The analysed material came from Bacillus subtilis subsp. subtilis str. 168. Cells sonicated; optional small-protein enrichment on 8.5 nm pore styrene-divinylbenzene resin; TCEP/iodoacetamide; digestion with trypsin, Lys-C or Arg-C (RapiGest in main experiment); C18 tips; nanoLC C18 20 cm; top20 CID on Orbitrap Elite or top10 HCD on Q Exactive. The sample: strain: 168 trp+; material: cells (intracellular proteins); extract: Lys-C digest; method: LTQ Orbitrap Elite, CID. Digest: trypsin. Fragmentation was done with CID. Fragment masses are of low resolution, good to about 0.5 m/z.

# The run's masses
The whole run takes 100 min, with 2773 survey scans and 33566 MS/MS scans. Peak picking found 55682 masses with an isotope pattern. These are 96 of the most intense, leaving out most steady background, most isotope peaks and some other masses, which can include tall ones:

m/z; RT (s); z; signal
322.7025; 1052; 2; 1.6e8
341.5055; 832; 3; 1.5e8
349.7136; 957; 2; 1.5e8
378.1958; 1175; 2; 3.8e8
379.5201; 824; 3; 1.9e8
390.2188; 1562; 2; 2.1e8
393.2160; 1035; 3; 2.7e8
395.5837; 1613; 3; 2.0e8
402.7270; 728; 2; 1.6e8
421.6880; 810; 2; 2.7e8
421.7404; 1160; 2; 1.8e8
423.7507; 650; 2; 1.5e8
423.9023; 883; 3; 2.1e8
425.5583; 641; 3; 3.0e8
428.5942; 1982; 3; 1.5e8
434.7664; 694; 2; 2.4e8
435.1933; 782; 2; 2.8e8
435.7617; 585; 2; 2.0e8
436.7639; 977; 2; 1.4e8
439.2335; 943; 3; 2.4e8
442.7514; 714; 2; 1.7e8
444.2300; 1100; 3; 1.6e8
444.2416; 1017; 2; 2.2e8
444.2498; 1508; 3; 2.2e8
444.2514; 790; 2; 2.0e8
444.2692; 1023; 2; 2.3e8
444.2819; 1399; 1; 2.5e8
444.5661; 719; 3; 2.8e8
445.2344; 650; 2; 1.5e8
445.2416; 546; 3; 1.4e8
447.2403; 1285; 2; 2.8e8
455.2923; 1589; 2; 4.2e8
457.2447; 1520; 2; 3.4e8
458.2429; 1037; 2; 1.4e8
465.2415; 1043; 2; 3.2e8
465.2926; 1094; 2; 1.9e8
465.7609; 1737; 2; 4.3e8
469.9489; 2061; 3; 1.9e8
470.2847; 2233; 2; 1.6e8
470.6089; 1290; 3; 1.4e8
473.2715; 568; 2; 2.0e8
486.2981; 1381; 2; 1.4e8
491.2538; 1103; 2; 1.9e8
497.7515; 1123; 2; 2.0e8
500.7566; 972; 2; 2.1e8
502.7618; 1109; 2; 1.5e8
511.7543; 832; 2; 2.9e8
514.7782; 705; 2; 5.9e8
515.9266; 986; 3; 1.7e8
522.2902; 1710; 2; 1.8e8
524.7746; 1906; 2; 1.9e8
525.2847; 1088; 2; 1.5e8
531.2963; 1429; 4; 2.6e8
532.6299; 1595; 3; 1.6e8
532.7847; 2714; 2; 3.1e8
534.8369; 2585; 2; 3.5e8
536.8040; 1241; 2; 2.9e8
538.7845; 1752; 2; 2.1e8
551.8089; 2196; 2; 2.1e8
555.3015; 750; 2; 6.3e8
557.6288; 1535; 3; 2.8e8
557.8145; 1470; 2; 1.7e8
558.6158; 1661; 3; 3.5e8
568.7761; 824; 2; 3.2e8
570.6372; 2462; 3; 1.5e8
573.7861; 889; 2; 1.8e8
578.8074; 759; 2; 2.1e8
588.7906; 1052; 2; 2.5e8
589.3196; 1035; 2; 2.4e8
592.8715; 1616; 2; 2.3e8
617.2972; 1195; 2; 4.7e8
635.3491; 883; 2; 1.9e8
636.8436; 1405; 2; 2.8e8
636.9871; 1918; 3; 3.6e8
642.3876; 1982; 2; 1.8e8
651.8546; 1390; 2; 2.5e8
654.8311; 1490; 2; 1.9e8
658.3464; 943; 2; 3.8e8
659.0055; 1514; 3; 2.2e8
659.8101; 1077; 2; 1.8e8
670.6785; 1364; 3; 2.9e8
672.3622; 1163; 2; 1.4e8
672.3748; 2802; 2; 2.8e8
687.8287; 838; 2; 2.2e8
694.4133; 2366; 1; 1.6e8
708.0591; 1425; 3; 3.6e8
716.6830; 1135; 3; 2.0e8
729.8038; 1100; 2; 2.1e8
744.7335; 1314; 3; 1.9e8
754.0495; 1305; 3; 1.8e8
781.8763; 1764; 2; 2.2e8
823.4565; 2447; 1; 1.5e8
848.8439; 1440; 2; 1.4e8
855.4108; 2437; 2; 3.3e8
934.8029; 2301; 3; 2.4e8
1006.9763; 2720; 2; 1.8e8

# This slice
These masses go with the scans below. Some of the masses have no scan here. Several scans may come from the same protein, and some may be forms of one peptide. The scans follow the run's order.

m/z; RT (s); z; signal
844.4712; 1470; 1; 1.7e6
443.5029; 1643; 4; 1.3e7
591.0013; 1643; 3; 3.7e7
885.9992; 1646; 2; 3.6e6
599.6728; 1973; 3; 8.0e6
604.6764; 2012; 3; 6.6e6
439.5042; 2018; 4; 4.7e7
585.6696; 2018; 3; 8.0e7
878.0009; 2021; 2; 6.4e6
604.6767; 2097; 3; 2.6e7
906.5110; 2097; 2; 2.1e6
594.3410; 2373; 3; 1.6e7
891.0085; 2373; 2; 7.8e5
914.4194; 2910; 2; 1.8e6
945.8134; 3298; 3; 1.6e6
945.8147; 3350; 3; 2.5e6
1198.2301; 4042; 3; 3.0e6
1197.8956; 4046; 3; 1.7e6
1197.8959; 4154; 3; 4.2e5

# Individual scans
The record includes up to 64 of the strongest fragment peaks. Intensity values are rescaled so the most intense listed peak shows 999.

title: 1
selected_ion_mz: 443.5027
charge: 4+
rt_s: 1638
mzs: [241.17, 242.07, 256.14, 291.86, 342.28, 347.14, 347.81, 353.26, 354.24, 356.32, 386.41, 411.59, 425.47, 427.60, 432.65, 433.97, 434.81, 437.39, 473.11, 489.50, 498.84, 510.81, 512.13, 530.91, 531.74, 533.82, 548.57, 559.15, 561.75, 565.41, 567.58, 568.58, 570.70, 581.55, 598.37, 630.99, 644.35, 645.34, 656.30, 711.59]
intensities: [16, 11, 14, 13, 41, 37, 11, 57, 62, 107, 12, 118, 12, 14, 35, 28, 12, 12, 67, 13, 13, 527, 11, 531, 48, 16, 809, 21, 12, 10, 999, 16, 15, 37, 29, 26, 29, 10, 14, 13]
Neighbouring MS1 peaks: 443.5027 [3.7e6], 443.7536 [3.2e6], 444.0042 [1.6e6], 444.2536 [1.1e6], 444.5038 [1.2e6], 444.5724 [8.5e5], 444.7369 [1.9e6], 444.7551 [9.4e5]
Peaks accounted for: 353.26 is y6^2, 530.91 is y9^2, 630.99 is y11^2, 510.81 is y13^3, 548.57 is y14^3, 567.58 is y15^3, 356.32 is b7^2, 347.14 is y3-18
Possible peptides:
* AGLIRVTPEELRAM[Oxidation]AK (99%)
Protein: Protein YukE (yukE, C0SP85)

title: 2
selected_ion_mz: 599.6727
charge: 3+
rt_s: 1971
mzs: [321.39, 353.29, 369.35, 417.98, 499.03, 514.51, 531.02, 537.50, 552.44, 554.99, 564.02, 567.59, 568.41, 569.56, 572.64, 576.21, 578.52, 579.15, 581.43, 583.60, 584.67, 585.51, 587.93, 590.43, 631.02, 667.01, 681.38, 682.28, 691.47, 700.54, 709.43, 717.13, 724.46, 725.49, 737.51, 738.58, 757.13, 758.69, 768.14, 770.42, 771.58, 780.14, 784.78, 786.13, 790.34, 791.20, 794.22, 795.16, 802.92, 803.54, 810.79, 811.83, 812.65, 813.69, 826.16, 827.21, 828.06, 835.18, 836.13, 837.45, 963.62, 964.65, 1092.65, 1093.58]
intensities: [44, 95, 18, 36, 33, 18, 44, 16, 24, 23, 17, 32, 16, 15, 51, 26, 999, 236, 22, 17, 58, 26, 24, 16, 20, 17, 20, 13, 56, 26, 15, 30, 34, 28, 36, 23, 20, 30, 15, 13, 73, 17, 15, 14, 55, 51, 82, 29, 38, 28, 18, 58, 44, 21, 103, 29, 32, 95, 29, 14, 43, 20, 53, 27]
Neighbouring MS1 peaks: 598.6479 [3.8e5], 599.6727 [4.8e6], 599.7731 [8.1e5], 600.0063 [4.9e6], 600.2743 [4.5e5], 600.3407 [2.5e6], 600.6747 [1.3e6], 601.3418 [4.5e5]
Peaks accounted for: 531.02 is y9^2, 581.43 is y10^2, 737.51 is b7, 1092.65 is b10, 717.13 is b13^2, 826.16 is b15^2, 353.29 is y6^2 or a4, 1093.58 is b10 13C
Possible peptides:
* [Delta:H(2)C(2)]-AGLIRVTPEELRAM[Oxidation]AK (55%)
Protein: Protein YukE (yukE, C0SP85), if the peptide is right

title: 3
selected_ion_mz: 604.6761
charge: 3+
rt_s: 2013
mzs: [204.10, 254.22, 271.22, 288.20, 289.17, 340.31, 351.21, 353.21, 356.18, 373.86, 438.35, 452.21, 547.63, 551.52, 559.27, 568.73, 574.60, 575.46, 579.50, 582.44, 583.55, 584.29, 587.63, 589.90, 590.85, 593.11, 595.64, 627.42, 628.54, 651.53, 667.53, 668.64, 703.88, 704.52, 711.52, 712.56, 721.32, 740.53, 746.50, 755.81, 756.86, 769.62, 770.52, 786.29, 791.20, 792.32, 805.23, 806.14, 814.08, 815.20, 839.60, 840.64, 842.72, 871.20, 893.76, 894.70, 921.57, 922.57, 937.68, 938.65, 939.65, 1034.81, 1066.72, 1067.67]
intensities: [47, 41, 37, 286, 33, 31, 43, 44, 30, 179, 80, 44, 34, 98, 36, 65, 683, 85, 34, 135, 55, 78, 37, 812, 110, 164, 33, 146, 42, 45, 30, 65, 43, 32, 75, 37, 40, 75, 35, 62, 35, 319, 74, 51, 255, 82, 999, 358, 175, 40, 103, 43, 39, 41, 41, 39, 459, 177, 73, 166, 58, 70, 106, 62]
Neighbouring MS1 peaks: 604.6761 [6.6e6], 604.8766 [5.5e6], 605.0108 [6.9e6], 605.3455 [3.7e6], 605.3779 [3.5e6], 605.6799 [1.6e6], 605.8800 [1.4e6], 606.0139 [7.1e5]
Peaks accounted for: no assignments
Possible peptides: not identified

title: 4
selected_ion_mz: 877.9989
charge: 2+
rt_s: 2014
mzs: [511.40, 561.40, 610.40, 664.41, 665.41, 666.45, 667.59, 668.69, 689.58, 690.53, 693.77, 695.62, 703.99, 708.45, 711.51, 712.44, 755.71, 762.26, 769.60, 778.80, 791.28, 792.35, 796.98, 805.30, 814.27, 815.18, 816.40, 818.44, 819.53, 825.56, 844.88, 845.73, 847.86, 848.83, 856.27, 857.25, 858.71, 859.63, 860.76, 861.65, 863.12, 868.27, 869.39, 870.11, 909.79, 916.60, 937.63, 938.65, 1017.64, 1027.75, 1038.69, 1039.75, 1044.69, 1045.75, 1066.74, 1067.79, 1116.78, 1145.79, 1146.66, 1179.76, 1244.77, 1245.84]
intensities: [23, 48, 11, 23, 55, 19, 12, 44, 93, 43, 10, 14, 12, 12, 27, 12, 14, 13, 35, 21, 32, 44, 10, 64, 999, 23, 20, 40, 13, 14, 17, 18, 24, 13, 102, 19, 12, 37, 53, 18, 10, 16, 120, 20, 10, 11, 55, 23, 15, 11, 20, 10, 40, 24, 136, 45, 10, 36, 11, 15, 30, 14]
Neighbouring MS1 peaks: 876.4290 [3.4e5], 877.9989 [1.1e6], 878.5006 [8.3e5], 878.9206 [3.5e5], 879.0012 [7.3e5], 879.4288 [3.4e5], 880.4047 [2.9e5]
Peaks accounted for: 689.58 is y6, 818.44 is y7, 1044.69 is y9, 1145.79 is y10, 1244.77 is y11, 814.27 is y14^2, 511.40 is b5, 711.51 is b7, 937.63 is b9, 1066.74 is b10, 869.39 is p-18^2, 690.53 is y6 13C, 712.44 is b7 13C, 819.53 is y7 13C, 938.65 is b9 13C, 1045.75 is y9 13C, 1067.79 is b10 13C, 1146.66 is y10 13C, 1245.84 is y11 13C
Possible peptides:
* AGLIRVTPEELRAMAK (99%)
Protein: Protein YukE (yukE, C0SP85)

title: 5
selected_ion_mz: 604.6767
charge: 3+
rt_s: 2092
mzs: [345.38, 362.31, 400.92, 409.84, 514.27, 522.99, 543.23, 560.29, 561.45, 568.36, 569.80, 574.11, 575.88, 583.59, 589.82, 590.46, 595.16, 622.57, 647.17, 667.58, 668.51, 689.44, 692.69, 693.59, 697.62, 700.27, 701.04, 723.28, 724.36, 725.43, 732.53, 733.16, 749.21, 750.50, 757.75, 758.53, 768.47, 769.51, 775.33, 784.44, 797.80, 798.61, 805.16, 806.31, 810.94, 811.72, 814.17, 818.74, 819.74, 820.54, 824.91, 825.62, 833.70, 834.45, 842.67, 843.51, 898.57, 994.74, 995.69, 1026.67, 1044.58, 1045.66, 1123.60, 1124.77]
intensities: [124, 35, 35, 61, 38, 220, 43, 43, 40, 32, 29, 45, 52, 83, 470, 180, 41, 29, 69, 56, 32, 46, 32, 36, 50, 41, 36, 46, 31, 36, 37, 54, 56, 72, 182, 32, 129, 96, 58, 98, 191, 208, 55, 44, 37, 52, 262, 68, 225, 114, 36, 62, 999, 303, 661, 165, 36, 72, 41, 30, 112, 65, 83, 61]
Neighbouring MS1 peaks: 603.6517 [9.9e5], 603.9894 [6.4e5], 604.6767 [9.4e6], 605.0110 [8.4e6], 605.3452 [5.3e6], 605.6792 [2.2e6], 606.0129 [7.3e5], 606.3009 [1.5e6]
Relative to scan 4, the neutral mass is about 57.03 Da heavier. Recurring here: scan 4's y6, y9 and y14^2. Moved by the same mass: that scan's b5 to 568.36, b7 to 768.47, b9 to 994.74, b10 to 1123.60.
Peaks accounted for: 689.44 is y6, 345.38 is y6^2, 1044.58 is y9, 522.99 is y9^2, 757.75 is y13^2, 814.17 is y14^2, 842.67 is y15^2, 568.36 is b5, 667.58 is b6, 768.47 is b7, 994.74 is b9, 1123.60 is b10, 732.53 is b13^2, 797.80 is b14^2, 833.70 is b15^2, 750.50 is b7-18, 668.51 is b6 13C, 995.69 is b9 13C, 1045.66 is y9 13C, 1124.77 is b10 13C
Possible peptides:
* [Carbamidomethyl]-AGLIRVTPEELRAMAK (85%)
Protein: Protein YukE (yukE, C0SP85)

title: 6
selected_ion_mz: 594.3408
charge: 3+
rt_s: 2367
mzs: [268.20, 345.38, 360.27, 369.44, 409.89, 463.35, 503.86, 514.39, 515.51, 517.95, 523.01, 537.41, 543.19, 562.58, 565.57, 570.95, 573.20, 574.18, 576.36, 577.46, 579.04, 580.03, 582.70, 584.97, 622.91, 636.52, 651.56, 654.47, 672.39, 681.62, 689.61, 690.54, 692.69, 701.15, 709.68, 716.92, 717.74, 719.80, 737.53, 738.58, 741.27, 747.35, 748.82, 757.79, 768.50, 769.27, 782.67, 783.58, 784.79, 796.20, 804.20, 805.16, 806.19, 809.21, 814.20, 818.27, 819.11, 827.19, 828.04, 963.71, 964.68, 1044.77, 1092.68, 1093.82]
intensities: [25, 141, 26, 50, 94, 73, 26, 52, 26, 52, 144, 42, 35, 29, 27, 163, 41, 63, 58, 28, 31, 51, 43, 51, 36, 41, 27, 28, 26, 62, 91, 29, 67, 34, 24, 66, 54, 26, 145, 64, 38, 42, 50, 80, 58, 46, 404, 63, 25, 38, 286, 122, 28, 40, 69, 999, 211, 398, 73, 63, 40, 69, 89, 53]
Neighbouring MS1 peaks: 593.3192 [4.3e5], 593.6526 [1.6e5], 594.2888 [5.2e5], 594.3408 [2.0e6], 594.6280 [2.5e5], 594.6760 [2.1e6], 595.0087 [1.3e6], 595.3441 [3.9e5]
Compared with scan 4, the neutral mass is about 26.02 Da heavier. Recurring here: scan 4's y6, y9 and y14^2. Shifted by that mass: that scan's b5 to 537.41, b7 to 737.53, b9 to 963.71, b10 to 1092.68.
Peaks accounted for: 576.36 is y5, 689.61 is y6, 345.38 is y6^2, 1044.77 is y9, 523.01 is y9^2, 622.91 is y11^2, 701.15 is y12^2, 814.20 is y14^2, 268.20 is b3, 537.41 is b5, 636.52 is b6, 737.53 is b7, 963.71 is b9, 1092.68 is b10, 681.62 is b12^2, 782.67 is b14^2, 818.27 is b15^2, 409.89 is y7^2 or y11-18^3, 577.46 is y5 13C, 690.54 is y6 13C, 738.58 is b7 13C, 964.68 is b9 13C, 1093.82 is b10 13C
Possible peptides:
* [Delta:H(2)C(2)]-AGLIRVTPEELRAMAK (85%)
Protein: Protein YukE (yukE, C0SP85)

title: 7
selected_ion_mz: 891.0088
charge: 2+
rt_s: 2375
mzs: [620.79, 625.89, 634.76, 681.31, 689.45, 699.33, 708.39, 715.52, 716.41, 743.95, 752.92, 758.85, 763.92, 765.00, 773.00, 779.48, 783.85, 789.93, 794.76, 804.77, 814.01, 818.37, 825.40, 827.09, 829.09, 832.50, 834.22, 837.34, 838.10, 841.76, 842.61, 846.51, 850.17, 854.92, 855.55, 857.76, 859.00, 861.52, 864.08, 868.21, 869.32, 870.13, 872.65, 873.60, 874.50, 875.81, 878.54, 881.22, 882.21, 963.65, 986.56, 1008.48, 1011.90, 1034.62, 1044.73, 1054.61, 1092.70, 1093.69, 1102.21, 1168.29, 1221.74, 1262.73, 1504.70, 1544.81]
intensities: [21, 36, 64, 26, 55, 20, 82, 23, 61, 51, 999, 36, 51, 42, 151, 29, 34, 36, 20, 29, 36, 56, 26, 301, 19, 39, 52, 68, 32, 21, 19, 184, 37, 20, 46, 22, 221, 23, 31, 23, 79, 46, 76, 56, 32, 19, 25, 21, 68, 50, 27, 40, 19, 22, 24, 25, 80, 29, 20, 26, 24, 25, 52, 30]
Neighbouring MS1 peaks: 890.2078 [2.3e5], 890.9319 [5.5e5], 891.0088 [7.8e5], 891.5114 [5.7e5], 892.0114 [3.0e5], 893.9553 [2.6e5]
Peaks accounted for: 689.45 is y6, 818.37 is y7, 1044.73 is y9, 963.65 is b9, 1092.70 is b10, 708.39 is b13-17^2 or b13-18^2, 1093.69 is b10 13C
Possible peptides:
* [Delta:H(2)C(2)]-AGLIRVTPEELRAMAK (25%)
Protein: Protein YukE (yukE, C0SP85), if the peptide is right

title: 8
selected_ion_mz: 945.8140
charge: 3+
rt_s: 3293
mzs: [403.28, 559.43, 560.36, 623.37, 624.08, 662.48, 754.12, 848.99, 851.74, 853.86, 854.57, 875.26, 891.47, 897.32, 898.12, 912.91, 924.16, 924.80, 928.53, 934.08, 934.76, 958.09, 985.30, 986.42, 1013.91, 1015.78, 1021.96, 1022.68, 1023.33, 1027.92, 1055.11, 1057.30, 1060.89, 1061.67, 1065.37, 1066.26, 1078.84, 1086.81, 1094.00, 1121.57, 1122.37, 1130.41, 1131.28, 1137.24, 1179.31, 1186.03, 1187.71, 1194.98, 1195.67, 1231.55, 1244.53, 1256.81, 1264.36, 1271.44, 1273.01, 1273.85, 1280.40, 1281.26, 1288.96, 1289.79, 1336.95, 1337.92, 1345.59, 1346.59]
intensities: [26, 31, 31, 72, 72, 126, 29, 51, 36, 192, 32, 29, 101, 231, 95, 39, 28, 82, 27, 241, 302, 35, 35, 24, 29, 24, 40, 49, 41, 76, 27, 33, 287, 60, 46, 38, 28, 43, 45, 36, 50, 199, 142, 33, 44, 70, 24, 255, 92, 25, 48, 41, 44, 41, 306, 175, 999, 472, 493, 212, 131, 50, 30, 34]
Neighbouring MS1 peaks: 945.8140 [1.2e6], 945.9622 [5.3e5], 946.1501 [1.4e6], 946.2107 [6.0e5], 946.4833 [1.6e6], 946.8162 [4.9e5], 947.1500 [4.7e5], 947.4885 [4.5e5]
Peaks accounted for: 958.09 is y16^2, 1022.68 is y17^2, 1086.81 is y18^2, 1130.41 is y19^2, 1194.98 is y20^2, 1273.01 is y22^2, 1187.71 is b20^2, 1288.96 is b22^2, 897.32 is b23^3 or y23-18^3
Possible peptides:
* QYGVESQEVLNQ[Deamidated]VDRLNRMISDLK (45%)
* QYGVESQEVLN[Deamidated]QVDRLNRMISDLK (30%)
* QYGVESQEVLNQVDRLN[Deamidated]RMISDLK (15%)
The fragments leave the site open.
Protein: Protein YukE (yukE, C0SP85)

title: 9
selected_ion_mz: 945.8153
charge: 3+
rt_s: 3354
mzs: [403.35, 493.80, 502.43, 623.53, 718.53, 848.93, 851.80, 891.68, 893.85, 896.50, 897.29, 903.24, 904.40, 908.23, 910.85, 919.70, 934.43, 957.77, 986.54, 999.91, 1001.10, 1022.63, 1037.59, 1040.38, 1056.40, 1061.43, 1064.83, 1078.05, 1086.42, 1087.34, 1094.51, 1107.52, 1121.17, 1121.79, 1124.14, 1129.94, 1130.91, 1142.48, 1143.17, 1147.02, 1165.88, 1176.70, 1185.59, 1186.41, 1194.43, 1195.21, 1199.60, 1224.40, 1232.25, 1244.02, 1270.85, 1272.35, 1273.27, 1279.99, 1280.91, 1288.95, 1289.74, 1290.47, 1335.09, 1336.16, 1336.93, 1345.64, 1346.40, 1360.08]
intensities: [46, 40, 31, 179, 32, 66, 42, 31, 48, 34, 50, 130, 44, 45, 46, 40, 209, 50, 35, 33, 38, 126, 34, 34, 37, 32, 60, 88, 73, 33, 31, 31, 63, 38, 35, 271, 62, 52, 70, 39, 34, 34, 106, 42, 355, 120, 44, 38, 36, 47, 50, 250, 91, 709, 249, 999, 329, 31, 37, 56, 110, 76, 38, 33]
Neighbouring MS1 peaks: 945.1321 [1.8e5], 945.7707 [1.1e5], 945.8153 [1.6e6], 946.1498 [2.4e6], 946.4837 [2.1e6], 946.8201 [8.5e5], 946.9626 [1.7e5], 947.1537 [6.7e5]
Peaks accounted for: 623.53 is y10^2, 1022.63 is y17^2, 1129.94 is y19^2, 1194.43 is y20^2, 1288.95 is b22^2, 1185.59 is y20-18^2, 903.24 is y23^3 or b8-18, 1078.05 is y18-17^2 or y18-18^2, 1279.99 is b22-18^2 or b22-17^2
Possible peptides:
* QYGVESQEVLNQ[Deamidated]VDRLNRMISDLK (40%)
* QYGVESQEVLN[Deamidated]QVDRLNRMISDLK (25%)
* QYGVESQEVLNQVDRLN[Deamidated]RMISDLK (20%)
The fragments leave the site open.
Protein: Protein YukE (yukE, C0SP85)

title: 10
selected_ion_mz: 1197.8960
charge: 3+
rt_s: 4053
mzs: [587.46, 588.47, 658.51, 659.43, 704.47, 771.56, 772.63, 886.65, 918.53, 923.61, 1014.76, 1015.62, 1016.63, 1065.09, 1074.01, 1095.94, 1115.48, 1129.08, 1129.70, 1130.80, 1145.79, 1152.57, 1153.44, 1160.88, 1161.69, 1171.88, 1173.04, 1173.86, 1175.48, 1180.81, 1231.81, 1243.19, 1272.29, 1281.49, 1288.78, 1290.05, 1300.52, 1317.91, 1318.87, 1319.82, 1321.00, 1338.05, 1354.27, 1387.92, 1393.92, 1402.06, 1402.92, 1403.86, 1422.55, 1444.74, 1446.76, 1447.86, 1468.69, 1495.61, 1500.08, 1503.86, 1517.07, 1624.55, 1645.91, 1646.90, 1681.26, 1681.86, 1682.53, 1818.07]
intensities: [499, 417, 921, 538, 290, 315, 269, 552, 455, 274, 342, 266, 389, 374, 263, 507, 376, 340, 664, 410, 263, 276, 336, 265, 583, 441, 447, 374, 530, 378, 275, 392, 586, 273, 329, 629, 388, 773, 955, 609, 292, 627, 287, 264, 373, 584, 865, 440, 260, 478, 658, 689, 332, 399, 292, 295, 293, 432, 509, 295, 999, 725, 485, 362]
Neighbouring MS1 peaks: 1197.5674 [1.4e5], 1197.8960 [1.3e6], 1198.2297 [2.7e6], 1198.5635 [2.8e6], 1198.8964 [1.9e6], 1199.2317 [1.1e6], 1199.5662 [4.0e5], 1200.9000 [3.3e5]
Peaks accounted for: 587.46 is y5, 658.51 is y6, 771.56 is y7, 886.65 is y8, 1014.76 is y9, 1129.70 is y10, 1317.91 is y12, 1446.76 is y13, 923.61 is y17^2, 1152.57 is y21^2, 1338.05 is y24^2, 1444.74 is y26^2, 704.47 is b6, 918.53 is b8, 1288.78 is b11, 1645.91 is b14, 1290.05 is b23^2, 1624.55 is b29^2, 1681.26 is b30^2, 1500.08 is y27-18^2, 1015.62 is y9 13C, 1130.80 is y10 13C, 1447.86 is y13 13C, 1646.90 is b14 13C
Possible peptides:
* M[Oxidation]SDLLQDVNQQLDQ[Deamidated]TANTLESTDQDIANQIRG (35%)
* M[Oxidation]SDLLQDVNQQLDQTANTLESTDQ[Deamidated]DIANQIRG (20%)
* M[Oxidation]SDLLQDVNQQLDQTAN[Deamidated]TLESTDQDIANQIRG (20%)
* M[Oxidation]SDLLQDVNQQLDQTANTLESTDQDIANQ[Deamidated]IRG (5%)
The fragments leave the site open.
Protein: Protein YukE (yukE, C0SP85), if the peptide is right

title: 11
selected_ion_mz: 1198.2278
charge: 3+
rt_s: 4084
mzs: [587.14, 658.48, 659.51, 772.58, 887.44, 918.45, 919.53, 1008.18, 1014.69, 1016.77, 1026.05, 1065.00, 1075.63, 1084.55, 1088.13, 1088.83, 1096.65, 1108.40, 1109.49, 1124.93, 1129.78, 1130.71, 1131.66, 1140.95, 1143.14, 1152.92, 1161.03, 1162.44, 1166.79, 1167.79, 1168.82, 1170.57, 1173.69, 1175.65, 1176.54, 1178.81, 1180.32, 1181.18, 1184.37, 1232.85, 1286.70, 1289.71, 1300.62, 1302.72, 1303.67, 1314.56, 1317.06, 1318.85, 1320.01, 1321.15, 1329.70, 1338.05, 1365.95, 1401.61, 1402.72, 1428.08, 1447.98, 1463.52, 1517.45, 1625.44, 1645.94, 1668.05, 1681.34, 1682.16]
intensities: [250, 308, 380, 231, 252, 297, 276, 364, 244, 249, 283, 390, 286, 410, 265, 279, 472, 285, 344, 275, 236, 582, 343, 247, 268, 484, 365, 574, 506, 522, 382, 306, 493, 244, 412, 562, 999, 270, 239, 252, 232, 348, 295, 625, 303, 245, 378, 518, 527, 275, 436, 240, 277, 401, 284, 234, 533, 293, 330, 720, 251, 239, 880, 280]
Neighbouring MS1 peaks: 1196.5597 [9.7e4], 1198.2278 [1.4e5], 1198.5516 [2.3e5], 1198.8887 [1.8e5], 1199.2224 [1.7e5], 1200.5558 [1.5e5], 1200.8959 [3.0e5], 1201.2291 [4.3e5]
Peaks accounted for: 659.51 is y6, 772.58 is y7, 887.44 is y8, 1130.71 is y10, 1318.85 is y12, 1447.98 is y13, 1096.65 is y20^2, 918.45 is b8, 1401.61 is b12, 1645.94 is b14, 1289.71 is b23^2, 1681.34 is b30^2, 1014.69 is b9-18, 1008.18 is b18-18^2, 1131.66 is y10 13C, 1320.01 is y12 13C, 1402.72 is b12 13C
Possible peptides:
* M[Oxidation]SDLLQDVNQQLDQ[Deamidated]TANTLESTDQDIAN[Deamidated]QIRG (15%)
* M[Oxidation]SDLLQDVNQQLDQTAN[Deamidated]TLESTDQDIAN[Deamidated]QIRG (15%)
* M[Oxidation]SDLLQDVNQQLDQ[Deamidated]TANTLESTDQDIANQ[Deamidated]IRG (10%)
* M[Oxidation]SDLLQDVNQQLDQTAN[Deamidated]TLESTDQDIANQ[Deamidated]IRG (10%)
The fragments leave the site open.
Protein: Protein YukE (yukE, C0SP85), if the peptide is right

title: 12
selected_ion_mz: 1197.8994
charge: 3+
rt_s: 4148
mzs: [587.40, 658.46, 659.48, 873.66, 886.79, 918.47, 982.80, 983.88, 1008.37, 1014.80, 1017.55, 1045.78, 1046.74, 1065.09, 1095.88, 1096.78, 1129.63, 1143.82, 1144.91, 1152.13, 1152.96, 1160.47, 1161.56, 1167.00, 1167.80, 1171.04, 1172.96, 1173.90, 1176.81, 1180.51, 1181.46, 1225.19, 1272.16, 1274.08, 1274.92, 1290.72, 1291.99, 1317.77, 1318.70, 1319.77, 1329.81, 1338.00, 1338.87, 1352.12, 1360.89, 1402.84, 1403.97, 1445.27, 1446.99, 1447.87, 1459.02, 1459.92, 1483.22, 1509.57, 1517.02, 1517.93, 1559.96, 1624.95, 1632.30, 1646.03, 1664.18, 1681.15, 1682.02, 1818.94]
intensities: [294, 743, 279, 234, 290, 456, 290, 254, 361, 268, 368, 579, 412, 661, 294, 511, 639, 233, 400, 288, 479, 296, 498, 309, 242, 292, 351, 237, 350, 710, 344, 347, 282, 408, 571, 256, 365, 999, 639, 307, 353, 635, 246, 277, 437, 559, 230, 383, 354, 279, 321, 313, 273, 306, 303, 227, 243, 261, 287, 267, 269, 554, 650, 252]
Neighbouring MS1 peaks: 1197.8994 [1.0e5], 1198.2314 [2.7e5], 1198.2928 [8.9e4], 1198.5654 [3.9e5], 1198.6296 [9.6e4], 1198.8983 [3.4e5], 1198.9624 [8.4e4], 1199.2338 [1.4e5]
Peaks accounted for: 587.40 is y5, 658.46 is y6, 1014.80 is y9, 1129.63 is y10, 1317.77 is y12, 1559.96 is y14, 1095.88 is y20^2, 1152.13 is y21^2, 1338.00 is y24^2, 918.47 is b8, 1402.84 is b12, 1681.15 is b30^2, 659.48 is y6 13C, 1318.70 is y12 13C, 1403.97 is b12 13C
Possible peptides:
* M[Oxidation]SDLLQDVNQQ[Deamidated]LDQTANTLESTDQDIANQIRG (20%)
* M[Oxidation]SDLLQDVNQ[Deamidated]QLDQTANTLESTDQDIANQIRG (15%)
* M[Oxidation]SDLLQDVN[Deamidated]QQLDQTANTLESTDQDIANQIRG (15%)
* M[Oxidation]SDLLQDVNQQLDQTAN[Deamidated]TLESTDQDIANQIRG (15%)
The fragments leave the site open.
Protein: Protein YukE (yukE, C0SP85), if the peptide is right

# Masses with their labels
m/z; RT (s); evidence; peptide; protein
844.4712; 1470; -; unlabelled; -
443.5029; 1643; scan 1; AGLIRVTPEELRAM[Oxidation]AK; yukE
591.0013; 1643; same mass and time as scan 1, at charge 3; AGLIRVTPEELRAM[Oxidation]AK; yukE
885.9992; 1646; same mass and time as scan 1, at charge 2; AGLIRVTPEELRAM[Oxidation]AK; yukE
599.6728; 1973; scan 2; [Delta:H(2)C(2)]-AGLIRVTPEELRAM[Oxidation]AK (uncertain); yukE, if the peptide is right
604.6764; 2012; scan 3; unlabelled; -
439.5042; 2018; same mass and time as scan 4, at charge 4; AGLIRVTPEELRAMAK; yukE
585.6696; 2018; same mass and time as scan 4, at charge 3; AGLIRVTPEELRAMAK; yukE
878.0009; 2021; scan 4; AGLIRVTPEELRAMAK; yukE
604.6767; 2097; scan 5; [Carbamidomethyl]-AGLIRVTPEELRAMAK; yukE
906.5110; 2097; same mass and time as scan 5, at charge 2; [Carbamidomethyl]-AGLIRVTPEELRAMAK; yukE
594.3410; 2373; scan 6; [Delta:H(2)C(2)]-AGLIRVTPEELRAMAK; yukE
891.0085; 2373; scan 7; [Delta:H(2)C(2)]-AGLIRVTPEELRAMAK (only a guess); yukE, if the peptide is right
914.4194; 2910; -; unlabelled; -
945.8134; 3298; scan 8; QYGVESQEVLNQ[Deamidated]VDRLNRMISDLK (site uncertain); yukE
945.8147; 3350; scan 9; QYGVESQEVLNQ[Deamidated]VDRLNRMISDLK (site uncertain); yukE
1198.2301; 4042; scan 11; M[Oxidation]SDLLQDVNQQLDQ[Deamidated]TANTLESTDQDIAN[Deamidated]QIRG (only a guess); yukE, if the peptide is right
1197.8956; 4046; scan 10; M[Oxidation]SDLLQDVNQQLDQ[Deamidated]TANTLESTDQDIANQIRG (only a guess); yukE, if the peptide is right
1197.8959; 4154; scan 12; M[Oxidation]SDLLQDVNQQ[Deamidated]LDQTANTLESTDQDIANQIRG (only a guess); yukE, if the peptide is right

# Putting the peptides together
- Scans 1, 4, 5, 6, 8 and 9: 2 peptides of Protein YukE (yukE, C0SP85). These scans cover residues 2-41 of its 97 residues. Scans 2, 7, 10, 11 and 12 may belong here too.